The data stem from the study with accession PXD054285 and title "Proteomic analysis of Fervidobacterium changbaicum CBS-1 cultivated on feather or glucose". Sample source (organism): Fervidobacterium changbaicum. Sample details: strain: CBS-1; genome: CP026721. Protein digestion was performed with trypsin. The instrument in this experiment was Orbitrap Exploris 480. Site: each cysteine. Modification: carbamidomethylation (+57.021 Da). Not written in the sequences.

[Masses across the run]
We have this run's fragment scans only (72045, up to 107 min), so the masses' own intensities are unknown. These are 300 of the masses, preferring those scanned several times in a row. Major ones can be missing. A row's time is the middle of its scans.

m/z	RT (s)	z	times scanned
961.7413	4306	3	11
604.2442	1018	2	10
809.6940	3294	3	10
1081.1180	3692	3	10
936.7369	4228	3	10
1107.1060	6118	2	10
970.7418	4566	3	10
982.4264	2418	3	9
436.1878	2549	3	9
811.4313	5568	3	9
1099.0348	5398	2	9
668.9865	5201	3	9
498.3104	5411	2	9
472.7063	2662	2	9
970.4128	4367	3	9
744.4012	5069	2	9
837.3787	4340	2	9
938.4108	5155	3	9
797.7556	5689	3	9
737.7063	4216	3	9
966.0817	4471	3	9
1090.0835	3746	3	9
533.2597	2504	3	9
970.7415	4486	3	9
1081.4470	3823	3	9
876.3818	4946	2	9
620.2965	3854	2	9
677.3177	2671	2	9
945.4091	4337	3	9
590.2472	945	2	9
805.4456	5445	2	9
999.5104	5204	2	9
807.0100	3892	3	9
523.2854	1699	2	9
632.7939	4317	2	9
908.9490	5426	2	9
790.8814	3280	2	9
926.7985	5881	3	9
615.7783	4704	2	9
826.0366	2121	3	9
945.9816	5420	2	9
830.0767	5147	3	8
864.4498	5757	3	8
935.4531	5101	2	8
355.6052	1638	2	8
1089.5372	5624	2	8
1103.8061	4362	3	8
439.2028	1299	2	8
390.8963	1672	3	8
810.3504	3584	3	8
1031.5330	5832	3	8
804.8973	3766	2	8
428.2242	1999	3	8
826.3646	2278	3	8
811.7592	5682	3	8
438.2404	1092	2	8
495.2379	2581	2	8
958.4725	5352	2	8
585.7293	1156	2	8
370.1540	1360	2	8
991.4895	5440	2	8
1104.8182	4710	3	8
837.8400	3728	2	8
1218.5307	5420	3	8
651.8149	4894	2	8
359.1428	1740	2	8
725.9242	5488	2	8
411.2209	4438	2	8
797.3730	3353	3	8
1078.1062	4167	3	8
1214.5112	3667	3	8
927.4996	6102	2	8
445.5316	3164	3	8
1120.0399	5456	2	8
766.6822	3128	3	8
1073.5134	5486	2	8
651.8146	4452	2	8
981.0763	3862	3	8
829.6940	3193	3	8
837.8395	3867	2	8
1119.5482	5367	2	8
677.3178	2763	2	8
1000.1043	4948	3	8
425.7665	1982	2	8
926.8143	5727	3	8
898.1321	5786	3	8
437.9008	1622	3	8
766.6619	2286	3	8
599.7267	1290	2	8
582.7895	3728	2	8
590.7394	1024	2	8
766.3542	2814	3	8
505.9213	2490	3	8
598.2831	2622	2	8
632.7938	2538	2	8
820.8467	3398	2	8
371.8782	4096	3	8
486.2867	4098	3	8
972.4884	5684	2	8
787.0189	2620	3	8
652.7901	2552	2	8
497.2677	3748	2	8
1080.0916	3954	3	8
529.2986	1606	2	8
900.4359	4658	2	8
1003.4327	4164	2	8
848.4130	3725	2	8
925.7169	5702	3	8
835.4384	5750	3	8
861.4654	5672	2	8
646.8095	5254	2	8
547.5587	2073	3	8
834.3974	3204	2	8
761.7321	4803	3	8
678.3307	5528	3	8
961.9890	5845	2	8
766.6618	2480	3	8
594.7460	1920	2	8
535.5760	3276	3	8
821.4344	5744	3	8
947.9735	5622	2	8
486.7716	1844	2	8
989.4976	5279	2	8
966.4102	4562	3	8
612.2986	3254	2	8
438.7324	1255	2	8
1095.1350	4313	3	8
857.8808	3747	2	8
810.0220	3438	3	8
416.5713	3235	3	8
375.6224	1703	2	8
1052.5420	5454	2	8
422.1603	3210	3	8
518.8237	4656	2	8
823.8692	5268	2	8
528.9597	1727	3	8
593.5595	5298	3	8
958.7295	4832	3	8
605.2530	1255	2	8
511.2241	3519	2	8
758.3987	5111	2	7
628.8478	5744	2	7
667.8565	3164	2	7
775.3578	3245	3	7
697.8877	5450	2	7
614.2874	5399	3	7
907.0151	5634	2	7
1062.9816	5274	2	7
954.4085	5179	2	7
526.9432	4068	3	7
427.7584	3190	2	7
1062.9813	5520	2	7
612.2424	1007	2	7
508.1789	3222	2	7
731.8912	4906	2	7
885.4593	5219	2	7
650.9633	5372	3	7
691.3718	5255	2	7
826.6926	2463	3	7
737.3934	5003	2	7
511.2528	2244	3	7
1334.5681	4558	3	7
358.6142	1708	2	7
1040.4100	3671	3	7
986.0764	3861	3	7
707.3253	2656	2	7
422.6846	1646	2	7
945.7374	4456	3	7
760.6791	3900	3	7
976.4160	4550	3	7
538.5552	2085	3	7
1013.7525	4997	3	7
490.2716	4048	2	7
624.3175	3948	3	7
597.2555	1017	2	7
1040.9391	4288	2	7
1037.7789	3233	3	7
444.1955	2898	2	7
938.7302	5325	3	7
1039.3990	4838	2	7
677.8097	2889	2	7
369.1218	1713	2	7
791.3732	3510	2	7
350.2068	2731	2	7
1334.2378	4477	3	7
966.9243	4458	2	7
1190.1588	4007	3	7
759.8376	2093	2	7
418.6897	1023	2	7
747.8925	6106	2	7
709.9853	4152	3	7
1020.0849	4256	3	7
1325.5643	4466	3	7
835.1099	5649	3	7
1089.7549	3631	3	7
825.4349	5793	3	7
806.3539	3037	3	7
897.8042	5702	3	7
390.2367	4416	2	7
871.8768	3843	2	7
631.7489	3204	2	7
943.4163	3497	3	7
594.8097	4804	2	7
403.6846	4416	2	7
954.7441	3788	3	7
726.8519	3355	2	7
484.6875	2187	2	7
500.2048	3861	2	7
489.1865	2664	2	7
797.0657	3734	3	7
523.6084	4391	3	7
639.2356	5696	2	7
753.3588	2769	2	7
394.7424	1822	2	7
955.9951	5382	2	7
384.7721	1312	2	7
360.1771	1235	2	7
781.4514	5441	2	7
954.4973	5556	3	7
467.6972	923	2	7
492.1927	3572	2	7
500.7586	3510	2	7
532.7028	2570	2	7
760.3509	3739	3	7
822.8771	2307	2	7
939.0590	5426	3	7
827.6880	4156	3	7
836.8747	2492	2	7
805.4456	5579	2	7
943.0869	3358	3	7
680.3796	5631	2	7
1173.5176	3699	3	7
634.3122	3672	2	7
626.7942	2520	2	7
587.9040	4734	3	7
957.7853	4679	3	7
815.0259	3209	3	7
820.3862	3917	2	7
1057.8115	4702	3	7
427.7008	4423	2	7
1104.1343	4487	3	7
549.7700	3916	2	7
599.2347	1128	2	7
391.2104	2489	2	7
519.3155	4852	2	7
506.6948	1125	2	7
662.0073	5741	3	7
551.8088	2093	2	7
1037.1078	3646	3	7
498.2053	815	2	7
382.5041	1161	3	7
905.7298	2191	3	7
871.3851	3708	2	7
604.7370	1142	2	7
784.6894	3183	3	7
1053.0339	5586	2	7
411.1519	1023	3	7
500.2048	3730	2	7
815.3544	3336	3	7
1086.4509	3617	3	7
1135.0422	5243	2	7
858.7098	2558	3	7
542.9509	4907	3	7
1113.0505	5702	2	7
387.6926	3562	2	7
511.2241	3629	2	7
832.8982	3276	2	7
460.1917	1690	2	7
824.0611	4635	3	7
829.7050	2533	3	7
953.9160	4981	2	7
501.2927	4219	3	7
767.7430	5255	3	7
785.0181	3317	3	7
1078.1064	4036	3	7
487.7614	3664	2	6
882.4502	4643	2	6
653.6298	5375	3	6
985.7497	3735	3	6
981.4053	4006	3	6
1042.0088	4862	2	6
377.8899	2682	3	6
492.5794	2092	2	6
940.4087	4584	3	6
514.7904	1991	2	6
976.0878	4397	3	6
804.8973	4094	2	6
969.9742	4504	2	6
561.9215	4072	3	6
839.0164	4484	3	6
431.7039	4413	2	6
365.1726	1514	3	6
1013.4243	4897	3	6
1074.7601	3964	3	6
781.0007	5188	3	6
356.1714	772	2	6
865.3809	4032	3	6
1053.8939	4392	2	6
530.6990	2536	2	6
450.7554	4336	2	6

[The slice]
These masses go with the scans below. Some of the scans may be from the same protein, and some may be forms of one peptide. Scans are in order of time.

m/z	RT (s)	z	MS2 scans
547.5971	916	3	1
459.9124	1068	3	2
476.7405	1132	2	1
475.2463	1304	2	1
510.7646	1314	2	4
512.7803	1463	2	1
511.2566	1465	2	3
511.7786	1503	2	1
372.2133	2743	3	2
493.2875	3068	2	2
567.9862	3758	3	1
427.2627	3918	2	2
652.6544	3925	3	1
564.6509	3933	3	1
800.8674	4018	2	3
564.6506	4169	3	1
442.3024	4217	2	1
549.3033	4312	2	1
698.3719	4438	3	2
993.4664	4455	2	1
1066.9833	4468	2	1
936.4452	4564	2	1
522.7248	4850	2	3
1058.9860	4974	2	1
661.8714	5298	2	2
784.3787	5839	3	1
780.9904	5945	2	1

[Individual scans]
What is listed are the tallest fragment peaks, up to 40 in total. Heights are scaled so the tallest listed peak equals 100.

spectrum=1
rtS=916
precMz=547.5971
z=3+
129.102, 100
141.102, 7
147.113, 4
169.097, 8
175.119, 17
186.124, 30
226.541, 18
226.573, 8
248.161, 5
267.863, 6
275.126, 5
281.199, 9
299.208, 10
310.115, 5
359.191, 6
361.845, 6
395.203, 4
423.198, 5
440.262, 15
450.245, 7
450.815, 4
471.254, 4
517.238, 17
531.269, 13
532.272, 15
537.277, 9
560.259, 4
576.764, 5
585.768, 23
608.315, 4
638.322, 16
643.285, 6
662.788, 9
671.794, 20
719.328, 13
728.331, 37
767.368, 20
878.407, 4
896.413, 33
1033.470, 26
Likeliest peptide: GKLGDHHEETSGAFR
P(correct): 99%
Protein: FecR family protein (CBS1_06385, A0ABX5QSA4)
Annotated peaks:
| m/z | ion |
|---|---|
| 141.102 | b3-H2O++ |
| 169.097 | b2-NH3 |
| 175.119 | y1 |
| 186.124 | b2 |
| 275.126 | internal HH |
| 281.199 | b3-H2O |
| 299.208 | b3 |
| 310.115 | internal GDH |
| 423.198 | internal LGDH |
| 450.245 | y4 |
| 471.254 | b5 |
| 517.238 | y9++ |
| 537.277 | y5 |
| 576.764 | y10-H2O++ |
| 585.768 | y10++ |
| 608.315 | b6 |
| 638.322 | y6 |
| 643.285 | y11++ |
| 662.788 | y12-H2O++ |
| 671.794 | y12++ |
| 719.328 | y13-H2O++ |
| 728.331 | y13++ |
| 767.368 | y7 |
| 878.407 | y8-H2O |
| 896.413 | y8 |
| 1033.470 | y9 |

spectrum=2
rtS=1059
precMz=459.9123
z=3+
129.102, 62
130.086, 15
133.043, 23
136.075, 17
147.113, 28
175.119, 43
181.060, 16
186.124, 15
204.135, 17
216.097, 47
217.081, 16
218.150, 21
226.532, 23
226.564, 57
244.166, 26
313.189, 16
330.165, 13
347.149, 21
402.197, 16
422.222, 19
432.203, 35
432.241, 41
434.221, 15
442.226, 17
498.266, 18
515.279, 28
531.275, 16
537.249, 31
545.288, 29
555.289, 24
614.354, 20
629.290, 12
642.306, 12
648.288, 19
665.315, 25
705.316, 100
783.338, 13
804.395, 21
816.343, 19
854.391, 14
Likeliest peptide: GKSEIVVQDTSSK
P(correct): 99%
Protein: FecR family protein (CBS1_06385, A0ABX5QSA4)
Annotated peaks:
| m/z | ion |
|---|---|
| 129.102 | y1-H2O |
| 130.086 | y1-NH3 |
| 147.113 | y1 |
| 186.124 | b2 |
| 330.165 | internal SEI |
| 402.197 | b4 |
| 422.222 | y4 |
| 442.226 | internal VVQD |
| 515.279 | b5 |
| 537.249 | y5 |
| 614.354 | b6 |
| 648.288 | y6-NH3 |
| 665.315 | y6 |

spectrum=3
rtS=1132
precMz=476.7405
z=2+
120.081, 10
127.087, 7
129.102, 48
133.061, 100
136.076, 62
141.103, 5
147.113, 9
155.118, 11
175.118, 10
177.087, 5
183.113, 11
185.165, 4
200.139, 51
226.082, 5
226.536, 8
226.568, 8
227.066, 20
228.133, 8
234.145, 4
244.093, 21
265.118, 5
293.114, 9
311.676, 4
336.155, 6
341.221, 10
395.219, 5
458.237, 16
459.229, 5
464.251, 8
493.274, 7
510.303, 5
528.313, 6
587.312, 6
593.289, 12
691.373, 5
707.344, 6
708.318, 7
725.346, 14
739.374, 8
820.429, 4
Likeliest peptide: NIKTAYEN
P(correct): 95%
Protein: Type II secretion system protein (CBS1_09970, A0ABX5QTY4)
Annotated peaks:
| m/z | ion |
|---|---|
| 133.061 | y1 |
| 136.076 | Imm-Y |
| 200.139 | a2 |
| 228.133 | b2 |
| 244.093 | y2-H2O |
| 265.118 | internal YE-CO |
| 293.114 | internal YE |
| 336.155 | internal TAY |
| 464.251 | internal KTAY |
| 510.303 | b5-H2O |
| 528.313 | b5 |
| 691.373 | b6 |
| 707.344 | y6-H2O |
| 708.318 | y6-NH3 |
| 725.346 | y6 |
| 820.429 | b7 |

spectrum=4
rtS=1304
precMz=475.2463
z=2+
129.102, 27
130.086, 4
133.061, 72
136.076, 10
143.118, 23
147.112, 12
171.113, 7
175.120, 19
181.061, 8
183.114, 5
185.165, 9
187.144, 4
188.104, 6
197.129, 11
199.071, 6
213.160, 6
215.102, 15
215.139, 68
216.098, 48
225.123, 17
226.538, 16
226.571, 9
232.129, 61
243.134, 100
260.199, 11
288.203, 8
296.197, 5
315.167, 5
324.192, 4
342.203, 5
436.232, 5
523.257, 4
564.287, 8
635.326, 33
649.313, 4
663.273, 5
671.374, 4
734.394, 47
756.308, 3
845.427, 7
Likeliest peptide: SQVAQNFR
P(correct): 99%
Protein: Type II secretion system protein (CBS1_09970, A0ABX5QTY4)
Annotated peaks:
| m/z | ion |
|---|---|
| 175.120 | y1 |
| 188.104 | a2 |
| 199.071 | b2-NH3 |
| 216.098 | b2 |
| 315.167 | b3 |
| 436.232 | y3 |
| 564.287 | y4 |
| 635.326 | y5 |
| 734.394 | y6 |
| 845.427 | y7-NH3 |

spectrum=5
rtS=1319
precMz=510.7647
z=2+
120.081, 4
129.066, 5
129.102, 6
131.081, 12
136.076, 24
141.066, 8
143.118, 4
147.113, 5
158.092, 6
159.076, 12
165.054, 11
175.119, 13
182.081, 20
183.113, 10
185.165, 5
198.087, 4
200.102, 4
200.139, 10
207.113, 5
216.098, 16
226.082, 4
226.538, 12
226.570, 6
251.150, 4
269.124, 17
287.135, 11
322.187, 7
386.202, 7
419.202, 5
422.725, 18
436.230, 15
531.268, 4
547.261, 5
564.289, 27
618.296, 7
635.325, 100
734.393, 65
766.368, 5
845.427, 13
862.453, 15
Relative to scan 4, the neutral mass is about 71.04 Da heavier. The peaks in common include that scan's y1, y3, y4, y5 and y6. Moved by the same mass: that scan's b2 to 287.135 (b3 here), b3 to 386.202 (b4 here).
Likeliest peptide: ASQVAQNFR
P(correct): 99%
Protein: Type II secretion system protein (CBS1_09970, A0ABX5QTY4)
Annotated peaks:
| m/z | ion |
|---|---|
| 120.081 | Imm-F |
| 131.081 | a2 |
| 141.066 | b2-H2O |
| 158.092 | y1-NH3 |
| 159.076 | b2 |
| 175.119 | y1 |
| 198.087 | internal SQ-H2O |
| 200.102 | internal AQ |
| 216.098 | internal SQ |
| 269.124 | b3-H2O |
| 287.135 | b3 |
| 322.187 | y2 |
| 386.202 | b4 |
| 419.202 | y3-NH3 |
| 436.230 | y3 |
| 547.261 | y4-NH3 |
| 564.289 | y4 |
| 618.296 | y5-NH3 |
| 635.325 | y5 |
| 734.393 | y6 |
| 845.427 | y7-NH3 |
| 862.453 | y7 |

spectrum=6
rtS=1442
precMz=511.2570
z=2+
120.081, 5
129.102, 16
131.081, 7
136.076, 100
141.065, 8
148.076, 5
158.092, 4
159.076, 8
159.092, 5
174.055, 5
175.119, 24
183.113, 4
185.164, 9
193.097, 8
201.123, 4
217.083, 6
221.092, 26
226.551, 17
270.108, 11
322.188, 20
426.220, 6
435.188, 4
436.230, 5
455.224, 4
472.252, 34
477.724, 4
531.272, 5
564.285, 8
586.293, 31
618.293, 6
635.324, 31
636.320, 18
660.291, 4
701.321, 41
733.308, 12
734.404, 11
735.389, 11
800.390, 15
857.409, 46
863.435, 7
Compared with scan 5, this peptide measures about 0.98 Da heavier. Recurring here: that scan's b2, y1, y2, y3, y4 and y5. Shifted by that mass: that scan's y7 to 863.435.
Likeliest peptide: ASQ(+0.98)VAQNFR
P(correct): 99%
Protein: Type II secretion system protein (CBS1_09970, A0ABX5QTY4)
Annotated peaks:
| m/z | ion |
|---|---|
| 120.081 | Imm-F |
| 131.081 | a2 |
| 141.065 | b2-H2O |
| 158.092 | y1-NH3 |
| 159.076 | b2 |
| 175.119 | y1 |
| 270.108 | b3-H2O |
| 322.188 | y2 |
| 436.230 | y3 |
| 564.285 | y4 |
| 618.293 | y5-NH3 |
| 635.324 | y5 |
| 863.435 | y7 |

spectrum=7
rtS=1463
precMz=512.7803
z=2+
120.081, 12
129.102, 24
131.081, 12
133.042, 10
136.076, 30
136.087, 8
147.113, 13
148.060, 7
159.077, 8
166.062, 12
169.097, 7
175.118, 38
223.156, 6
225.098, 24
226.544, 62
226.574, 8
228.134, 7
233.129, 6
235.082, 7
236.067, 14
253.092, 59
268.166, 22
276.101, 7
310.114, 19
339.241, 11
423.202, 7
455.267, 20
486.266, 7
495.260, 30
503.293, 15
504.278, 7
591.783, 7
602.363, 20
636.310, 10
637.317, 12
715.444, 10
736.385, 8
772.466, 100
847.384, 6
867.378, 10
Likeliest peptide: DHGLVQVTR
P(correct): 99%
Protein: FecR family protein (CBS1_06385, A0ABX5QSA4)
Annotated peaks:
| m/z | ion |
|---|---|
| 175.118 | y1 |
| 225.098 | a2 |
| 228.134 | internal VQ |
| 235.082 | b2-H2O |
| 253.092 | b2 |
| 310.114 | b3 |
| 423.202 | b4 |
| 455.267 | y8++ |
| 486.266 | y4-NH3 |
| 503.293 | y4 |
| 602.363 | y5 |
| 715.444 | y6 |
| 772.466 | y7 |

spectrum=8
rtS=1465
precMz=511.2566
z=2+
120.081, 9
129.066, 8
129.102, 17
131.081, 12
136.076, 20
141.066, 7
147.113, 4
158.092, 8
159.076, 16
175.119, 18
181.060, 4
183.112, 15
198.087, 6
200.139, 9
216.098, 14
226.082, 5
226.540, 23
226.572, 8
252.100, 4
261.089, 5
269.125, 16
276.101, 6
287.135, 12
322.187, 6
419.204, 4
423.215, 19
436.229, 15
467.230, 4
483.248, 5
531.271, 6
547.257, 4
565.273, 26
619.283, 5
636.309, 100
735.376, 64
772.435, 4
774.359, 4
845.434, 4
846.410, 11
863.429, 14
Same precursor as scan 6 and at about the same time. A modification may sit on another residue here, which would move the fragments between the two sites. Recurring here: that scan's b2, y1, y2, y3 and y7.
Likeliest peptide: ASQVAQ(+0.98)NFR
P(correct): 98%
Protein: Type II secretion system protein (CBS1_09970, A0ABX5QTY4)
Annotated peaks:
| m/z | ion |
|---|---|
| 120.081 | Imm-F |
| 131.081 | a2 |
| 141.066 | b2-H2O |
| 158.092 | y1-NH3 |
| 159.076 | b2 |
| 175.119 | y1 |
| 198.087 | internal SQ-H2O |
| 216.098 | internal SQ |
| 269.125 | b3-H2O |
| 287.135 | b3 |
| 322.187 | y2 |
| 419.204 | y3-NH3 |
| 436.229 | y3 |
| 547.257 | y4-H2O |
| 565.273 | y4 |
| 619.283 | y5-NH3 |
| 636.309 | y5 |
| 735.376 | y6 |
| 846.410 | y7-NH3 |
| 863.429 | y7 |

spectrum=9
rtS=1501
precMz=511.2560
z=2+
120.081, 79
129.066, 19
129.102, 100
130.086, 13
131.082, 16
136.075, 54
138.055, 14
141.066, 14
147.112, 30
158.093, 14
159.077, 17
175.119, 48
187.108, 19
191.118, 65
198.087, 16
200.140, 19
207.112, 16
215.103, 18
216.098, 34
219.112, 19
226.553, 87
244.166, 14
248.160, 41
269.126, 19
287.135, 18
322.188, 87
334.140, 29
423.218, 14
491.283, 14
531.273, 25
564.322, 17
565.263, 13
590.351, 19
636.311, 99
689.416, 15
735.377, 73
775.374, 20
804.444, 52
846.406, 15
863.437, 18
The same precursor as scan 8. A modification may sit on another residue here, which would move the fragments between the two sites. The peaks in common include scan 8's b2, b3, y1, y2, y5, y6 and y7.
Likeliest peptide: ASQVAQN(+0.98)FR
P(correct): 90%
Competing matches: ASQVAQ(+0.98)NFR (10%)
Protein: Type II secretion system protein (CBS1_09970, A0ABX5QTY4)
Annotated peaks, taking the likeliest candidate:
| m/z | ion |
|---|---|
| 120.081 | Imm-F |
| 131.082 | a2 |
| 141.066 | b2-H2O |
| 158.093 | y1-NH3 |
| 159.077 | b2 |
| 175.119 | y1 |
| 198.087 | internal SQ-H2O |
| 216.098 | internal SQ |
| 269.126 | b3-H2O |
| 287.135 | b3 |
| 322.188 | y2 |
| 636.311 | y5 |
| 735.377 | y6 |
| 846.406 | y7-NH3 |
| 863.437 | y7 |

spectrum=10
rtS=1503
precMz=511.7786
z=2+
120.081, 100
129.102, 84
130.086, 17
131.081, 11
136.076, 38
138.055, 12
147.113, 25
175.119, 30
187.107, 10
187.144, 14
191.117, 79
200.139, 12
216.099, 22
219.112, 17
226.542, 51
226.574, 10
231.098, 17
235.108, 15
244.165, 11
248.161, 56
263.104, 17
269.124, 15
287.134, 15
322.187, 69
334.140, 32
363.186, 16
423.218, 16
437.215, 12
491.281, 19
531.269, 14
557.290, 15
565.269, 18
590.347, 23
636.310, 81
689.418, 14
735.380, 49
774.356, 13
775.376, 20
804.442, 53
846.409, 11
Likeliest peptide: AFDVVKDTK
P(correct): 99%
Protein: FecR family protein (CBS1_06385, A0ABX5QSA4)
Annotated peaks:
| m/z | ion |
|---|---|
| 120.081 | Imm-F |
| 129.102 | y1-H2O |
| 130.086 | y1-NH3 |
| 147.113 | y1 |
| 191.117 | a2 |
| 219.112 | b2 |
| 248.161 | y2 |
| 334.140 | b3 |
| 363.186 | y3 |
| 491.281 | y4 |
| 590.347 | y5 |
| 689.418 | y6 |
| 804.442 | y7 |

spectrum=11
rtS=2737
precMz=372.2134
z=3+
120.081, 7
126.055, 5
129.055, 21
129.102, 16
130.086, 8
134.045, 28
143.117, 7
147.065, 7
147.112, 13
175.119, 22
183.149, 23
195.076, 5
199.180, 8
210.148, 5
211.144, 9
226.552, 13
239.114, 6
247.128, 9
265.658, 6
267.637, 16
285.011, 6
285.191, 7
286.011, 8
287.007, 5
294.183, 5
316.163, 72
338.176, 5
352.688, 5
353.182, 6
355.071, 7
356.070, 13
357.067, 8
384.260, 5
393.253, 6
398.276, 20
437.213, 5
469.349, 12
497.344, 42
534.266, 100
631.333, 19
Likeliest peptide: QELITHVFK
P(correct): 90%
Protein: FecR family protein (CBS1_06385, A0ABX5QSA4)
Annotated peaks:
| m/z | ion |
|---|---|
| 120.081 | Imm-F |
| 129.102 | y1-H2O |
| 130.086 | y1-NH3 |
| 147.112 | y1 |
| 265.658 | y4++ |
| 294.183 | y2 |
| 352.688 | b6-H2O++ |
| 353.182 | b3-H2O |
| 393.253 | y3 |

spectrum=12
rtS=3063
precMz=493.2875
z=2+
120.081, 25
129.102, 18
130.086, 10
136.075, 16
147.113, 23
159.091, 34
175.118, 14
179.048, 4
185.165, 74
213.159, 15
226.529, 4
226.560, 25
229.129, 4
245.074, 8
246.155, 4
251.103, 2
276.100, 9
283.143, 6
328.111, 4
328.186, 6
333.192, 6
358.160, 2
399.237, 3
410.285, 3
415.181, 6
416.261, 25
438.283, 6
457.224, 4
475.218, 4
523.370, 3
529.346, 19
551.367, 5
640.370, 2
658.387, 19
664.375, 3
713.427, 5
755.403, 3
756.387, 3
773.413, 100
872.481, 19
Likeliest peptide: LVDEIGIAR
P(correct): 99%
Protein: FecR family protein (CBS1_06385, A0ABX5QSA4)
Annotated peaks:
| m/z | ion |
|---|---|
| 175.118 | y1 |
| 185.165 | a2 |
| 213.159 | b2 |
| 229.129 | y2-NH3 |
| 245.074 | internal DE |
| 246.155 | y2 |
| 328.186 | b3 |
| 358.160 | internal DEI |
| 399.237 | y4-NH3 |
| 415.181 | internal DEIG |
| 416.261 | y4 |
| 457.224 | b4 |
| 529.346 | y5 |
| 640.370 | y6-H2O |
| 658.387 | y6 |
| 755.403 | y7-H2O |
| 756.387 | y7-NH3 |
| 773.413 | y7 |
| 872.481 | y8 |

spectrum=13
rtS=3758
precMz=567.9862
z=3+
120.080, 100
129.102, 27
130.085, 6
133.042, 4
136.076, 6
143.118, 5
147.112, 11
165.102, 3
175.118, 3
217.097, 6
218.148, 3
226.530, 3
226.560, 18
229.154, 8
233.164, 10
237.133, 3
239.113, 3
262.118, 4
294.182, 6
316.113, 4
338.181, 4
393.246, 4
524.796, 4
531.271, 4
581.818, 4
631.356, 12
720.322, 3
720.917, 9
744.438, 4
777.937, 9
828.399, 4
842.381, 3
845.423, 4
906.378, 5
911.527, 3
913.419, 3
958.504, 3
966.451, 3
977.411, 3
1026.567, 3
Relative to scan 11, the neutral mass is about 587.32 Da heavier. The peaks in common include that scan's y1, y2 and y3.
Likeliest peptide: FNGLRQELITHVFK
P(correct): 99%
Protein: FecR family protein (CBS1_06385, A0ABX5QSA4)
Annotated peaks:
| m/z | ion |
|---|---|
| 120.080 | Imm-F |
| 129.102 | y1-H2O |
| 130.085 | y1-NH3 |
| 147.112 | y1 |
| 237.133 | internal HV |
| 239.113 | internal TH |
| 262.118 | b2 |
| 294.182 | y2 |
| 338.181 | internal THV |
| 393.246 | y3 |
| 631.356 | y5 |
| 720.917 | y12++ |
| 744.438 | y6 |
| 777.937 | y13++ |
| 828.399 | b7-NH3 |
| 845.423 | b7 |
| 958.504 | b8 |

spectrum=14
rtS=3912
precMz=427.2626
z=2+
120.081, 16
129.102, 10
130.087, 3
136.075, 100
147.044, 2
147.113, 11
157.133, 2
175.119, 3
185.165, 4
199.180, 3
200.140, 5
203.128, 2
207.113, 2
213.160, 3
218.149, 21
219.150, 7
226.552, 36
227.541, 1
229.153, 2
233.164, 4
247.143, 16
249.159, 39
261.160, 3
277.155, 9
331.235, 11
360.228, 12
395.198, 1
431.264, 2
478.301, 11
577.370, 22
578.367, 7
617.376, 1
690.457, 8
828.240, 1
Likeliest peptide: YLVFIAK
P(correct): 99%
Protein: FecR family protein (CBS1_06385, A0ABX5QSA4)
Annotated peaks:
| m/z | ion |
|---|---|
| 120.081 | Imm-F |
| 129.102 | y1-H2O |
| 130.087 | y1-NH3 |
| 136.075 | Imm-Y |
| 147.113 | y1 |
| 185.165 | internal LV-CO |
| 200.140 | y2-H2O |
| 213.160 | internal LV |
| 218.149 | y2 |
| 219.150 | internal VF-CO |
| 233.164 | internal FI-CO |
| 247.143 | internal VF |
| 249.159 | a2 |
| 261.160 | internal FI |
| 277.155 | b2 |
| 331.235 | y3 |
| 360.228 | internal LVF |
| 431.264 | internal VFIA |
| 478.301 | y4 |
| 577.370 | y5 |
| 690.457 | y6 |

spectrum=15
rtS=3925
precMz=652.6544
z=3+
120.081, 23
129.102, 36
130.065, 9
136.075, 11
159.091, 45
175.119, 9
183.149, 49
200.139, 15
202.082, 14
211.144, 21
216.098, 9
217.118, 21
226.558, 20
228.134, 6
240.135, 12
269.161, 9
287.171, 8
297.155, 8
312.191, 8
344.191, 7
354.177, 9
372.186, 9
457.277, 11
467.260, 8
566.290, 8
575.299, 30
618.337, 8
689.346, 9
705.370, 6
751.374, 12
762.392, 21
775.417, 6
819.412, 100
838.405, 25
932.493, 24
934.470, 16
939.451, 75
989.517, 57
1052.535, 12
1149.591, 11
Likeliest peptide: NIKTAYENWFNTEKPT
P(correct): 90%
Protein: Type II secretion system protein (CBS1_09970, A0ABX5QTY4)
Annotated peaks:
| m/z | ion |
|---|---|
| 120.081 | Imm-F |
| 136.075 | Imm-Y |
| 159.091 | Imm-W |
| 200.139 | a2 |
| 217.118 | y2 |
| 228.134 | b2 |
| 457.277 | b4 |
| 575.299 | y5 |
| 689.346 | y6 |
| 934.470 | b8 |

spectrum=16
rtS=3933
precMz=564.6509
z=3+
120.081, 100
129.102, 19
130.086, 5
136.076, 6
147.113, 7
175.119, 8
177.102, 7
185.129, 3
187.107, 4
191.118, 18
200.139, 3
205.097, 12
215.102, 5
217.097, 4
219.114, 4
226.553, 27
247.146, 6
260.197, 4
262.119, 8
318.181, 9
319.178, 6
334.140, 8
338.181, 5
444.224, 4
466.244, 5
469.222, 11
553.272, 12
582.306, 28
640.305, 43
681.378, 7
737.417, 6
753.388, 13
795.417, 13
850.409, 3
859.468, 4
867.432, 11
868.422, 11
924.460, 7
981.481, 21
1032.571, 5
Relative to scan 10, the neutral mass is about 669.39 Da heavier. Recurring here: that scan's b2, b3 and y1. Moved by the same mass: scan 10's y3 to 1032.571 (y8 here).
Likeliest peptide: AFDVVKDTKEWIIK
P(correct): 90%
Protein: FecR family protein (CBS1_06385, A0ABX5QSA4)
Annotated peaks:
| m/z | ion |
|---|---|
| 120.081 | Imm-F |
| 129.102 | y1-H2O |
| 130.086 | y1-NH3 |
| 147.113 | y1 |
| 191.118 | a2 |
| 219.114 | b2 |
| 260.197 | y2 |
| 334.140 | b3 |
| 444.224 | internal KEW |
| 737.417 | y12++ |
| 1032.571 | y8 |

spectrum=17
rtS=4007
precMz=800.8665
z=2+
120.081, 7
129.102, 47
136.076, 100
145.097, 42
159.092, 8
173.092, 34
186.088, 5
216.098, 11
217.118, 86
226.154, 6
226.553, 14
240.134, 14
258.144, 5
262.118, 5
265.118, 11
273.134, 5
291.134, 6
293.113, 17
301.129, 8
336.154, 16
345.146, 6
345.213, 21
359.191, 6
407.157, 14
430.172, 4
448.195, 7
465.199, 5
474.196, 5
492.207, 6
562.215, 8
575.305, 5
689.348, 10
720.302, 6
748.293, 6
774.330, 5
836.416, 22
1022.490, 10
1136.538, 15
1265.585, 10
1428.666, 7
Compared with scan 15, this peptide measures about 355.22 Da lighter. Shared peaks include that scan's y2, y5 and y6.
Likeliest peptide: TAYENWFNTEKPT
P(correct): 99%
Protein: Type II secretion system protein (CBS1_09970, A0ABX5QTY4)
Annotated peaks:
| m/z | ion |
|---|---|
| 120.081 | Imm-F |
| 136.076 | Imm-Y |
| 145.097 | a2 |
| 159.092 | Imm-W |
| 173.092 | b2 |
| 216.098 | internal NT |
| 217.118 | y2 |
| 226.154 | internal KP |
| 240.134 | internal EK-H2O |
| 258.144 | internal EK |
| 262.118 | internal FN |
| 265.118 | internal YE-CO |
| 273.134 | internal NW-CO |
| 293.113 | internal YE |
| 301.129 | internal NW |
| 336.154 | b3 |
| 345.213 | y3 |
| 359.191 | internal TEK |
| 407.157 | internal YEN |
| 430.172 | internal ENW |
| 448.195 | internal NWF |
| 465.199 | b4 |
| 492.207 | internal FNTE |
| 562.215 | b5-NH3 |
| 575.305 | y5 |
| 689.348 | y6 |
| 748.293 | b6-NH3 |
| 836.416 | y7 |
| 1022.490 | y8 |
| 1136.538 | y9 |
| 1265.585 | y10 |

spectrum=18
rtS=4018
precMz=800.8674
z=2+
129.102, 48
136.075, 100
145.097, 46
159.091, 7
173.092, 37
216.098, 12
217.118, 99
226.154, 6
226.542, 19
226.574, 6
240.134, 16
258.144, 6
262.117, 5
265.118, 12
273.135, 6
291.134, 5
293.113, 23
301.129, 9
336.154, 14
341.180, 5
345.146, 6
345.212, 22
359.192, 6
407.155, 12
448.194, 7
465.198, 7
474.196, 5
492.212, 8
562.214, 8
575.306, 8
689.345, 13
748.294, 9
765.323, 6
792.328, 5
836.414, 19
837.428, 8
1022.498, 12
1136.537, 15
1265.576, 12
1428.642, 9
The same precursor as scan 17 and at about the same time. Shared peaks include scan 17's y2, y3, y5, y6, y7, y8, y9 and y10.
Likeliest peptide: TAYENWFNTEKPT
P(correct): 99%
Protein: Type II secretion system protein (CBS1_09970, A0ABX5QTY4)
Annotated peaks:
| m/z | ion |
|---|---|
| 136.075 | Imm-Y |
| 145.097 | a2 |
| 159.091 | Imm-W |
| 173.092 | b2 |
| 216.098 | internal NT |
| 217.118 | y2 |
| 226.154 | internal KP |
| 240.134 | internal EK-H2O |
| 258.144 | internal EK |
| 262.117 | internal FN |
| 265.118 | internal YE-CO |
| 273.135 | internal NW-CO |
| 293.113 | internal YE |
| 301.129 | internal NW |
| 336.154 | b3 |
| 341.180 | internal TEK-H2O |
| 345.212 | y3 |
| 359.192 | internal TEK |
| 407.155 | internal YEN |
| 448.194 | internal NWF |
| 465.198 | b4 |
| 492.212 | internal FNTE |
| 562.214 | b5-NH3 |
| 575.306 | y5 |
| 689.345 | y6 |
| 748.294 | b6-NH3 |
| 765.323 | b6 |
| 836.414 | y7 |
| 1022.498 | y8 |
| 1136.537 | y9 |
| 1265.576 | y10 |
| 1428.642 | y11 |

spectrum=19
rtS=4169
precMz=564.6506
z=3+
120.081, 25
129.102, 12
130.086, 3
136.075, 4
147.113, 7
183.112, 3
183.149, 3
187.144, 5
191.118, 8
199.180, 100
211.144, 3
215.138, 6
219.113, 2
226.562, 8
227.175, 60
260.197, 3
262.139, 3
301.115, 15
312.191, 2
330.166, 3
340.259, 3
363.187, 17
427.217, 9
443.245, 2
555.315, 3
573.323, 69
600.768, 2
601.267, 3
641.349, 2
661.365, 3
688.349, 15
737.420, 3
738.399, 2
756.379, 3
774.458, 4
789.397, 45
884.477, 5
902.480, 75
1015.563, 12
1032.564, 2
The same precursor as scan 16, but 4 min later. Recurring here: scan 16's b2, y1, y2, y8 and y12++.
Likeliest peptide: AFDVVKDTKEWIIK
P(correct): 90%
Protein: FecR family protein (CBS1_06385, A0ABX5QSA4)
Annotated peaks:
| m/z | ion |
|---|---|
| 120.081 | Imm-F |
| 129.102 | y1-H2O |
| 130.086 | y1-NH3 |
| 147.113 | y1 |
| 187.144 | y3++ |
| 191.118 | a2 |
| 219.113 | b2 |
| 260.197 | y2 |
| 737.420 | y12++ |
| 1032.564 | y8 |
Probably co-isolated: LLLTDPITDK, 2+, precursor 564.83. Ions: b2 227.175, y2 262.139, b3 340.259, y3 363.187, y5 573.323, y6 688.349, y7 789.397, y8 902.480, y9 1015.563

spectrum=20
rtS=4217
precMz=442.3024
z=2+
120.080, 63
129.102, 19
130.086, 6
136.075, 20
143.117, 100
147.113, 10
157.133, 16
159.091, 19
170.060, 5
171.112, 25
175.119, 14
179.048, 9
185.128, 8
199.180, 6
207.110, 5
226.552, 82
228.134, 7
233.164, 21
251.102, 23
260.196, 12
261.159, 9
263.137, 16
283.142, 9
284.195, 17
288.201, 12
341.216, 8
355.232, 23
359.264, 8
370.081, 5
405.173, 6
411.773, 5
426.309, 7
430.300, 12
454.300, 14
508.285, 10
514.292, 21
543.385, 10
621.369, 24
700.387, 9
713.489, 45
Likeliest peptide: AVGIIAVLK
P(correct): 99%
Protein: FecR family protein (CBS1_06385, A0ABX5QSA4)
Annotated peaks:
| m/z | ion |
|---|---|
| 129.102 | y1-H2O |
| 130.086 | y1-NH3 |
| 143.117 | a2 |
| 147.113 | y1 |
| 171.112 | b2 |
| 228.134 | b3 |
| 260.196 | y2 |
| 284.195 | internal GII |
| 341.216 | b4 |
| 355.232 | internal GIIA |
| 359.264 | y3 |
| 426.309 | a5 |
| 430.300 | y4 |
| 454.300 | b5 |
| 543.385 | y5 |
| 713.489 | y7 |

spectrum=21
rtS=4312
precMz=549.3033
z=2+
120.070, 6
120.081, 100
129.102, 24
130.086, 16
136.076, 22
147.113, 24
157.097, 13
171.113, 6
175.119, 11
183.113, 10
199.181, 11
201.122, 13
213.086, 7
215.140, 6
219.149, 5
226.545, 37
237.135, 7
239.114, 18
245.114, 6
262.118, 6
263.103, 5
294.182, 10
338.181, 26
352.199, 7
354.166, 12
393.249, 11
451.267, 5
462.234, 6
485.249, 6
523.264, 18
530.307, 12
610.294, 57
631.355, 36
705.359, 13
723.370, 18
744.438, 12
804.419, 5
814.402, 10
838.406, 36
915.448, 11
Compared with scan 11, the neutral mass is about 17.03 Da lighter. Recurring here: scan 11's y1, y2 and y3.
Likeliest peptide: (-17.03)-QELITHVFK
P(correct): 99%
Protein: FecR family protein (CBS1_06385, A0ABX5QSA4)
Annotated peaks:
| m/z | ion |
|---|---|
| 120.081 | Imm-F |
| 129.102 | y1-H2O |
| 130.086 | y1-NH3 |
| 147.113 | y1 |
| 213.086 | a2 |
| 294.182 | y2 |
| 338.181 | internal THV |
| 352.199 | internal ITH |
| 354.166 | b3 |
| 393.249 | y3 |
| 451.267 | internal ITHV |
| 485.249 | internal THVF |
| 530.307 | y4 |
| 631.355 | y5 |
| 705.359 | b6 |
| 744.438 | y6 |
| 804.419 | b7 |

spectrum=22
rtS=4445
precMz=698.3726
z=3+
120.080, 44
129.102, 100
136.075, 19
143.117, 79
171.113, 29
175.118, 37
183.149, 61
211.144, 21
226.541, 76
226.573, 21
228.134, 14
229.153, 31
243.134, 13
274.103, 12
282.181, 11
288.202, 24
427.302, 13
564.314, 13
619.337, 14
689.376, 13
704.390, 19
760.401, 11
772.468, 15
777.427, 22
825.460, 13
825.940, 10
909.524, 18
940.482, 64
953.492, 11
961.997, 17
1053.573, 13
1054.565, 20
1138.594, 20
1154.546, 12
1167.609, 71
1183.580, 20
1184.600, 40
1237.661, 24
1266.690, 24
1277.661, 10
Likeliest peptide: AVDGTIEAVVNDHGLVQVTR
P(correct): 90%
Protein: FecR family protein (CBS1_06385, A0ABX5QSA4)
Annotated peaks:
| m/z | ion |
|---|---|
| 143.117 | a2 |
| 171.113 | b2 |
| 175.118 | y1 |
| 274.103 | internal DGT |
| 619.337 | y11++ |
| 704.390 | y13++ |
| 760.401 | y14-NH3++ |
| 772.468 | y7 |
| 825.460 | y15++ |
| 909.524 | y8 |
| 953.492 | y18-NH3++ |
| 961.997 | y18++ |
| 1138.594 | y10 |
| 1237.661 | y11 |

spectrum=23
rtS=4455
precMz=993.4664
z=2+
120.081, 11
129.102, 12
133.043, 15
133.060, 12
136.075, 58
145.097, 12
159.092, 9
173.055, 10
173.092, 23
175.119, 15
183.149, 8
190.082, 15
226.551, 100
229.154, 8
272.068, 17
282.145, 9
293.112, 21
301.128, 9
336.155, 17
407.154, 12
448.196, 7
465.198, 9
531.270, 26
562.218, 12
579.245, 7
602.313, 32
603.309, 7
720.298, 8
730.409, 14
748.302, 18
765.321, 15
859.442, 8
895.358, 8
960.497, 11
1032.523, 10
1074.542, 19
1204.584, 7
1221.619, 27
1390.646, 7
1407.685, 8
Relative to scan 18, this peptide measures about 385.20 Da heavier. Recurring here: scan 18's b2, b3, b4 and b6. Moved by the same mass: that scan's y2 to 602.313 (y6 here), y3 to 730.409 (y7 here), y5 to 960.497 (y9 here), y6 to 1074.542 (y10 here), y7 to 1221.619 (y11 here).
Likeliest peptide: TAYENWFNTEKPTTIGN
P(correct): 99%
Protein: Type II secretion system protein (CBS1_09970, A0ABX5QTY4)
Annotated peaks:
| m/z | ion |
|---|---|
| 120.081 | Imm-F |
| 133.060 | y1 |
| 136.075 | Imm-Y |
| 145.097 | a2 |
| 159.092 | Imm-W |
| 173.055 | y2-NH3 |
| 173.092 | b2 |
| 190.082 | y2 |
| 293.112 | internal YE |
| 301.128 | internal NW |
| 336.155 | b3 |
| 407.154 | internal YEN |
| 448.196 | internal NWF |
| 465.198 | b4 |
| 562.218 | b5-NH3 |
| 579.245 | b5 |
| 602.313 | y6 |
| 730.409 | y7 |
| 765.321 | b6 |
| 859.442 | y8 |
| 895.358 | b7-NH3 |
| 960.497 | y9 |
| 1074.542 | y10 |
| 1204.584 | y11-NH3 |
| 1221.619 | y11 |
| 1407.685 | y12 |

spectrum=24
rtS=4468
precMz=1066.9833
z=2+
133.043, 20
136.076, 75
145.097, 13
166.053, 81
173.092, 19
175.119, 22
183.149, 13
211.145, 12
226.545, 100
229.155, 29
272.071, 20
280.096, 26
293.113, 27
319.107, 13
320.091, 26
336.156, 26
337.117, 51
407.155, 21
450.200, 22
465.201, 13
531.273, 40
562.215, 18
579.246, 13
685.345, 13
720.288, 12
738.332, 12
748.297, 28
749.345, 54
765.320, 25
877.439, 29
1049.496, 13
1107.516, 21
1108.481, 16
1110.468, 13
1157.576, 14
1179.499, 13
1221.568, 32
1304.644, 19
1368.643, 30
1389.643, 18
Relative to scan 23, this peptide measures about 147.03 Da heavier. The peaks in common include scan 23's b2, b3, b4, b5 and b6. Shifted by that mass: that scan's y1 to 280.096 (y2 here), y2 to 337.117 (y3 here), y6 to 749.345 (y7 here), y7 to 877.439 (y8 here), y9 to 1107.516 (y10 here).
Likeliest peptide: TAYENWFNTEKPTTIGNM(+15.99)
P(correct): 99%
Protein: Type II secretion system protein (CBS1_09970, A0ABX5QTY4)
Annotated peaks:
| m/z | ion |
|---|---|
| 136.076 | Imm-Y |
| 145.097 | a2 |
| 166.053 | y1 |
| 173.092 | b2 |
| 280.096 | y2 |
| 293.113 | internal YE |
| 319.107 | y3-H2O |
| 320.091 | y3-NH3 |
| 336.156 | b3 |
| 337.117 | y3 |
| 407.155 | internal YEN |
| 450.200 | y4 |
| 465.201 | b4 |
| 562.215 | b5-NH3 |
| 579.246 | b5 |
| 685.345 | y7-CH4SO |
| 748.297 | b6-NH3 |
| 749.345 | y7 |
| 765.320 | b6 |
| 877.439 | y8 |
| 1107.516 | y10 |
| 1110.468 | b9-NH3 |
| 1157.576 | y11-CH4SO |
| 1221.568 | y11 |
| 1304.644 | y12-CH4SO |
| 1368.643 | y12 |

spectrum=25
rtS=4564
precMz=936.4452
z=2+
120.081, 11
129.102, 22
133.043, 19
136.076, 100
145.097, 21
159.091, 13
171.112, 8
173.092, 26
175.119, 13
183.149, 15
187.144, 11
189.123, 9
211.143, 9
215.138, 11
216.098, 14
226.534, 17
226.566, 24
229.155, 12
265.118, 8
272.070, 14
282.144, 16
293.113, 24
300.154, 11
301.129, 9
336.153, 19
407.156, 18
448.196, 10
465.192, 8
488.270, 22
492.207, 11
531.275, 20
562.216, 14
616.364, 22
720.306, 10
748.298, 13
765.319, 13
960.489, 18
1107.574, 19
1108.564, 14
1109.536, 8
Compared with scan 23, the neutral mass is about 114.04 Da lighter. Shared peaks include scan 23's b2, b3, b4 and b6. Shifted by that mass: that scan's y6 to 488.270 (y5 here), y7 to 616.364 (y6 here), y10 to 960.489 (y9 here), y11 to 1107.574 (y10 here).
Likeliest peptide: TAYENWFNTEKPTTIG
P(correct): 99%
Protein: Type II secretion system protein (CBS1_09970, A0ABX5QTY4)
Annotated peaks:
| m/z | ion |
|---|---|
| 120.081 | Imm-F |
| 136.076 | Imm-Y |
| 145.097 | a2 |
| 159.091 | Imm-W |
| 171.112 | y2-H2O |
| 173.092 | b2 |
| 187.144 | internal TI-CO |
| 189.123 | y2 |
| 215.138 | internal TI |
| 216.098 | internal NT |
| 265.118 | internal YE-CO |
| 282.144 | internal PTT-H2O |
| 293.113 | internal YE |
| 300.154 | internal PTT |
| 301.129 | internal NW |
| 336.153 | b3 |
| 407.156 | internal YEN |
| 448.196 | internal NWF |
| 465.192 | b4 |
| 488.270 | y5 |
| 492.207 | internal FNTE |
| 562.216 | b5-NH3 |
| 616.364 | y6 |
| 748.298 | b6-NH3 |
| 765.319 | b6 |
| 960.489 | y9 |
| 1107.574 | y10 |

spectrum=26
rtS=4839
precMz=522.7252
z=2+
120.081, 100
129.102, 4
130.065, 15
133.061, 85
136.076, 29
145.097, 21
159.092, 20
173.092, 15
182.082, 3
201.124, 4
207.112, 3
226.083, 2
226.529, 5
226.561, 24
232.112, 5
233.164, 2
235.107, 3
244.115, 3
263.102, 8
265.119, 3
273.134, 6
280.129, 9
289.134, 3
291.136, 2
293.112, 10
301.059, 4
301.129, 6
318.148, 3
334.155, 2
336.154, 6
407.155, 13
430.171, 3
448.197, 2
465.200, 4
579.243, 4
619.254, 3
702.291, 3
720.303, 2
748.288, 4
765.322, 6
Against scan 17, this peptide measures about 556.28 Da lighter. The peaks in common include that scan's b2, b3 and b4. Shifted by that mass: scan 17's y6 to 133.061 (y1 here), y7 to 280.129 (y2 here).
Likeliest peptide: TAYENWFN
P(correct): 99%
Protein: Type II secretion system protein (CBS1_09970, A0ABX5QTY4)
Annotated peaks:
| m/z | ion |
|---|---|
| 120.081 | Imm-F |
| 133.061 | y1 |
| 136.076 | Imm-Y |
| 145.097 | a2 |
| 159.092 | Imm-W |
| 173.092 | b2 |
| 207.112 | internal AY-CO |
| 235.107 | internal AY |
| 263.102 | y2-NH3 |
| 265.119 | internal YE-CO |
| 273.134 | internal NW-CO |
| 280.129 | y2 |
| 293.112 | internal YE |
| 301.129 | internal NW |
| 318.148 | b3-H2O |
| 334.155 | internal WF |
| 336.154 | b3 |
| 407.155 | internal YEN |
| 430.171 | internal ENW |
| 448.197 | y3-H2O |
| 465.200 | b4 |
| 579.243 | b5 |
| 748.288 | b6-NH3 |
| 765.322 | b6 |

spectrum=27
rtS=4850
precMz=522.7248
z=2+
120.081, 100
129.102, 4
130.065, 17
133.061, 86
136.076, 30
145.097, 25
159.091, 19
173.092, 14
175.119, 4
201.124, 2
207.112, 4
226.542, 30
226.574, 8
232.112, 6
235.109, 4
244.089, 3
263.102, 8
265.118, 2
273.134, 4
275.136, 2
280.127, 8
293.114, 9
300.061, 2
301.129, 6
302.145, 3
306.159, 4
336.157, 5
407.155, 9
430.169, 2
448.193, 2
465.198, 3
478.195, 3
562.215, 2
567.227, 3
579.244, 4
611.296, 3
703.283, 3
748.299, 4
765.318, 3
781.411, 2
Same precursor as scan 26 and at about the same time. Shared peaks include that scan's b2, b3, b4, b5, b6, y1 and y2.
Likeliest peptide: TAYENWFN
P(correct): 99%
Protein: Type II secretion system protein (CBS1_09970, A0ABX5QTY4)
Annotated peaks:
| m/z | ion |
|---|---|
| 120.081 | Imm-F |
| 133.061 | y1 |
| 136.076 | Imm-Y |
| 145.097 | a2 |
| 159.091 | Imm-W |
| 173.092 | b2 |
| 207.112 | internal AY-CO |
| 235.109 | internal AY |
| 263.102 | y2-NH3 |
| 265.118 | internal YE-CO |
| 273.134 | internal NW-CO |
| 280.127 | y2 |
| 293.114 | internal YE |
| 301.129 | internal NW |
| 336.157 | b3 |
| 407.155 | internal YEN |
| 430.169 | internal ENW |
| 465.198 | b4 |
| 478.195 | internal AYEN |
| 562.215 | b5-NH3 |
| 579.244 | b5 |
| 748.299 | b6-NH3 |
| 765.318 | b6 |

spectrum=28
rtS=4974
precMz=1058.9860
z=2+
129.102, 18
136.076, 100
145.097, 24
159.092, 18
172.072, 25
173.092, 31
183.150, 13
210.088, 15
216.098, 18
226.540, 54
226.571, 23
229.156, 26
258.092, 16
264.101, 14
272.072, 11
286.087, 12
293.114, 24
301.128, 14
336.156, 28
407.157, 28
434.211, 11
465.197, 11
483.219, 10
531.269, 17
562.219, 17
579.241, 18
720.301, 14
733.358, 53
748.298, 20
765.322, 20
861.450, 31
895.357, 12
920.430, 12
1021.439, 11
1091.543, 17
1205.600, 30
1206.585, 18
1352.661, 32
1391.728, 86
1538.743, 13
Compared with scan 24, the neutral mass is about 15.99 Da lighter. The peaks in common include scan 24's b2, b3, b4, b5 and b6. Shifted by that mass: scan 24's y2 to 264.101, y4 to 434.211, y7 to 733.358, y8 to 861.450, y10 to 1091.543.
Likeliest peptide: TAYENWFNTEKPTTIGNM
P(correct): 99%
Protein: Type II secretion system protein (CBS1_09970, A0ABX5QTY4)
Annotated peaks:
| m/z | ion |
|---|---|
| 136.076 | Imm-Y |
| 145.097 | a2 |
| 159.092 | Imm-W |
| 172.072 | internal GN |
| 173.092 | b2 |
| 216.098 | internal NT |
| 264.101 | y2 |
| 293.114 | internal YE |
| 301.128 | internal NW |
| 336.156 | b3 |
| 407.157 | internal YEN |
| 434.211 | y4 |
| 465.197 | b4 |
| 562.219 | b5-NH3 |
| 579.241 | b5 |
| 733.358 | y7 |
| 748.298 | b6-NH3 |
| 765.322 | b6 |
| 861.450 | y8 |
| 895.357 | b7-NH3 |
| 1091.543 | y10 |
| 1352.661 | y12 |
| 1538.743 | y13 |

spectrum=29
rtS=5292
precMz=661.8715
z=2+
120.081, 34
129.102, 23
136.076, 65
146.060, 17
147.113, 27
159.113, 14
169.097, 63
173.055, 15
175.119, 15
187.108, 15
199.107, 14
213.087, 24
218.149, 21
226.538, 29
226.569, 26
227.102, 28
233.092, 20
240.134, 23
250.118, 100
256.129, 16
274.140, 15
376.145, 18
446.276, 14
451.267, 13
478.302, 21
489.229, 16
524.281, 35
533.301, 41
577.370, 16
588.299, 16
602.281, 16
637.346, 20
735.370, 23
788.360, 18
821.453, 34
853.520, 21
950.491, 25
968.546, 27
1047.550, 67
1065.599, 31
Relative to scan 14, the neutral mass is about 469.22 Da heavier. The peaks in common include scan 14's y1, y2, y4 and y5.
Likeliest peptide: VSAPDYLVFIAK
P(correct): 99%
Protein: FecR family protein (CBS1_06385, A0ABX5QSA4)
Annotated peaks:
| m/z | ion |
|---|---|
| 120.081 | Imm-F |
| 129.102 | y1-H2O |
| 136.076 | Imm-Y |
| 147.113 | y1 |
| 159.113 | a2 |
| 169.097 | b2-H2O |
| 187.108 | b2 |
| 218.149 | y2 |
| 240.134 | b3-H2O |
| 256.129 | internal SAP |
| 478.302 | y4 |
| 533.301 | y9++ |
| 577.370 | y5 |
| 588.299 | internal PDYLV |
| 735.370 | internal PDYLVF |
| 853.520 | y7 |
| 968.546 | y8 |
| 1065.599 | y9 |

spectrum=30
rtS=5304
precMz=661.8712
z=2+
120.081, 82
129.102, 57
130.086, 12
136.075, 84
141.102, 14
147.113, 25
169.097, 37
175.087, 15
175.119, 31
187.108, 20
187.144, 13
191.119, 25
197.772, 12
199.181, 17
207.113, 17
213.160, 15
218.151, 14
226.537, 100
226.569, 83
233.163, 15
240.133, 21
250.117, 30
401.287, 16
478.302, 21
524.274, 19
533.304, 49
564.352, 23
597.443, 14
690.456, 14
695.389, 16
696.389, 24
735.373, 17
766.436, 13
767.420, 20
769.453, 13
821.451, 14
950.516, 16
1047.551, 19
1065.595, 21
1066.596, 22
The same precursor as scan 29 and at about the same time. The peaks in common include that scan's b2, y1, y2, y4, y9 and y9++.
Likeliest peptide: VSAPDYLVFIAK
P(correct): 99%
Protein: FecR family protein (CBS1_06385, A0ABX5QSA4)
Annotated peaks:
| m/z | ion |
|---|---|
| 120.081 | Imm-F |
| 129.102 | y1-H2O |
| 130.086 | y1-NH3 |
| 136.075 | Imm-Y |
| 147.113 | y1 |
| 169.097 | b2-H2O |
| 187.108 | b2 |
| 218.151 | y2 |
| 240.133 | b3-H2O |
| 478.302 | y4 |
| 533.304 | y9++ |
| 690.456 | y6 |
| 735.373 | internal PDYLVF |
| 1065.595 | y9 |
| 1066.596 | y9 M+1 |

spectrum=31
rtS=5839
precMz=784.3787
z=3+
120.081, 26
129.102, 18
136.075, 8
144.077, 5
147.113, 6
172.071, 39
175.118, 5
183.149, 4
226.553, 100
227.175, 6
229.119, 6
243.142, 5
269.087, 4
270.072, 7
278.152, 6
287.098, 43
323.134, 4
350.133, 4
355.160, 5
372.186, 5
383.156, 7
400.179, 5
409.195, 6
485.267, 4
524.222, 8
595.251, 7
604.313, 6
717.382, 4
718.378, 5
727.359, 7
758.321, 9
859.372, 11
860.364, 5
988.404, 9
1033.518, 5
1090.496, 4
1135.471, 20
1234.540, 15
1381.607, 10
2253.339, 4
Likeliest peptide: NGDILVDNKFVFETYADMMK via the M+1 peak
P(correct): 98%
Protein: FecR family protein (CBS1_06385, A0ABX5QSA4)
Annotated peaks:
| m/z | ion |
|---|---|
| 120.081 | Imm-F |
| 129.102 | y1-H2O |
| 136.075 | Imm-Y |
| 144.077 | a2 |
| 147.113 | y1 |
| 172.071 | b2 |
| 227.175 | internal IL |
| 229.119 | internal DI |
| 243.142 | internal NK |
| 269.087 | b3-H2O |
| 270.072 | b3-NH3 |
| 278.152 | y2 |
| 287.098 | b3 |
| 350.133 | internal YAD |
| 372.186 | a4 |
| 383.156 | b4-NH3 |
| 400.179 | b4 |
| 409.195 | y3 |
| 524.222 | y4 |
| 595.251 | y5 |
| 727.359 | b7 |
| 758.321 | y6 |
| 859.372 | y7 |
| 988.404 | y8 |
| 1135.471 | y9 |
| 1234.540 | y10 |
| 1381.607 | y11 |

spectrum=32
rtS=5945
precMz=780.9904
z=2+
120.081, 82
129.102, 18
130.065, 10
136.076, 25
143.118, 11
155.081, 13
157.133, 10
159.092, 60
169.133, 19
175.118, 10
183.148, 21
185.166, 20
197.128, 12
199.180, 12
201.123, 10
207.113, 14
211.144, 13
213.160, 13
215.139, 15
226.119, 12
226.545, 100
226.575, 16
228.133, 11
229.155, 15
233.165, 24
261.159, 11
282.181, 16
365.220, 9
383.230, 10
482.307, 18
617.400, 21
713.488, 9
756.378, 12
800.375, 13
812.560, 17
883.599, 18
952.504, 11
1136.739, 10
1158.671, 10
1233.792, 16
Likeliest peptide: VLDPGPVAVGIIAVLK
P(correct): 90%
Protein: FecR family protein (CBS1_06385, A0ABX5QSA4)
Annotated peaks:
| m/z | ion |
|---|---|
| 129.102 | y1-H2O |
| 185.166 | a2 |
| 213.160 | b2 |
| 617.400 | y13++ |
| 713.488 | y7 |
| 812.560 | y8 |
| 883.599 | y9 |
| 1136.739 | y12 |
| 1233.792 | y13 |

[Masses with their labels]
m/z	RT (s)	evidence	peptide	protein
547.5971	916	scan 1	GKLGDHHEETSGAFR	FecR family protein (A0ABX5QSA4)
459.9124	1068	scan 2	GKSEIVVQDTSSK	FecR family protein (A0ABX5QSA4)
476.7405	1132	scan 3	NIKTAYEN	Type II secretion system protein (A0ABX5QTY4)
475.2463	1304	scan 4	SQVAQNFR	Type II secretion system protein (A0ABX5QTY4)
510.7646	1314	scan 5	ASQVAQNFR	Type II secretion system protein (A0ABX5QTY4)
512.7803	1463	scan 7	DHGLVQVTR	FecR family protein (A0ABX5QSA4)
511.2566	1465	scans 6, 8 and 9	ASQ(+0.98)VAQNFR	Type II secretion system protein (A0ABX5QTY4)
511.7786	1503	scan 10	AFDVVKDTK	FecR family protein (A0ABX5QSA4)
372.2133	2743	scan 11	QELITHVFK	FecR family protein (A0ABX5QSA4)
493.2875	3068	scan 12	LVDEIGIAR	FecR family protein (A0ABX5QSA4)
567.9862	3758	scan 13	FNGLRQELITHVFK	FecR family protein (A0ABX5QSA4)
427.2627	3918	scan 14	YLVFIAK	FecR family protein (A0ABX5QSA4)
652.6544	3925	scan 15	NIKTAYENWFNTEKPT	Type II secretion system protein (A0ABX5QTY4)
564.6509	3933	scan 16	AFDVVKDTKEWIIK	FecR family protein (A0ABX5QSA4)
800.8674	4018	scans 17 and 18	TAYENWFNTEKPT	Type II secretion system protein (A0ABX5QTY4)
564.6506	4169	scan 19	AFDVVKDTKEWIIK	FecR family protein (A0ABX5QSA4)
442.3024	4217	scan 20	AVGIIAVLK	FecR family protein (A0ABX5QSA4)
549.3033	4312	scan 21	(-17.03)-QELITHVFK	FecR family protein (A0ABX5QSA4)
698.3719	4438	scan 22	AVDGTIEAVVNDHGLVQVTR	FecR family protein (A0ABX5QSA4)
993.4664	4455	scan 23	TAYENWFNTEKPTTIGN	Type II secretion system protein (A0ABX5QTY4)
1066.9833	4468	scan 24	TAYENWFNTEKPTTIGNM(+15.99)	Type II secretion system protein (A0ABX5QTY4)
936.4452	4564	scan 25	TAYENWFNTEKPTTIG	Type II secretion system protein (A0ABX5QTY4)
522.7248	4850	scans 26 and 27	TAYENWFN	Type II secretion system protein (A0ABX5QTY4)
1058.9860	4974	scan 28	TAYENWFNTEKPTTIGNM	Type II secretion system protein (A0ABX5QTY4)
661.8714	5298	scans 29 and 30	VSAPDYLVFIAK	FecR family protein (A0ABX5QSA4)
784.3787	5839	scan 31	NGDILVDNKFVFETYADMMK via the M+1 peak	FecR family protein (A0ABX5QSA4)
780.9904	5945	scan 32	VLDPGPVAVGIIAVLK	FecR family protein (A0ABX5QSA4)

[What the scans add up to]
- Scans 1, 2, 7, 10, 11, 12, 13, 14, 16, 19, 20, 21, 22, 29, 30, 31 and 32: 14 peptides of FecR family protein (CBS1_06385, A0ABX5QSA4). These scans cover residues 78-102, 109-142, 150-158, 171-185, 191-206 and 210-243 of its 439 residues.
- Scans 3, 4, 5, 6, 8, 9, 15, 17, 18, 23, 24, 25, 26, 27 and 28: 9 peptides of Type II secretion system protein (CBS1_09970, A0ABX5QTY4). These scans cover residues 37-66 of its 138 residues.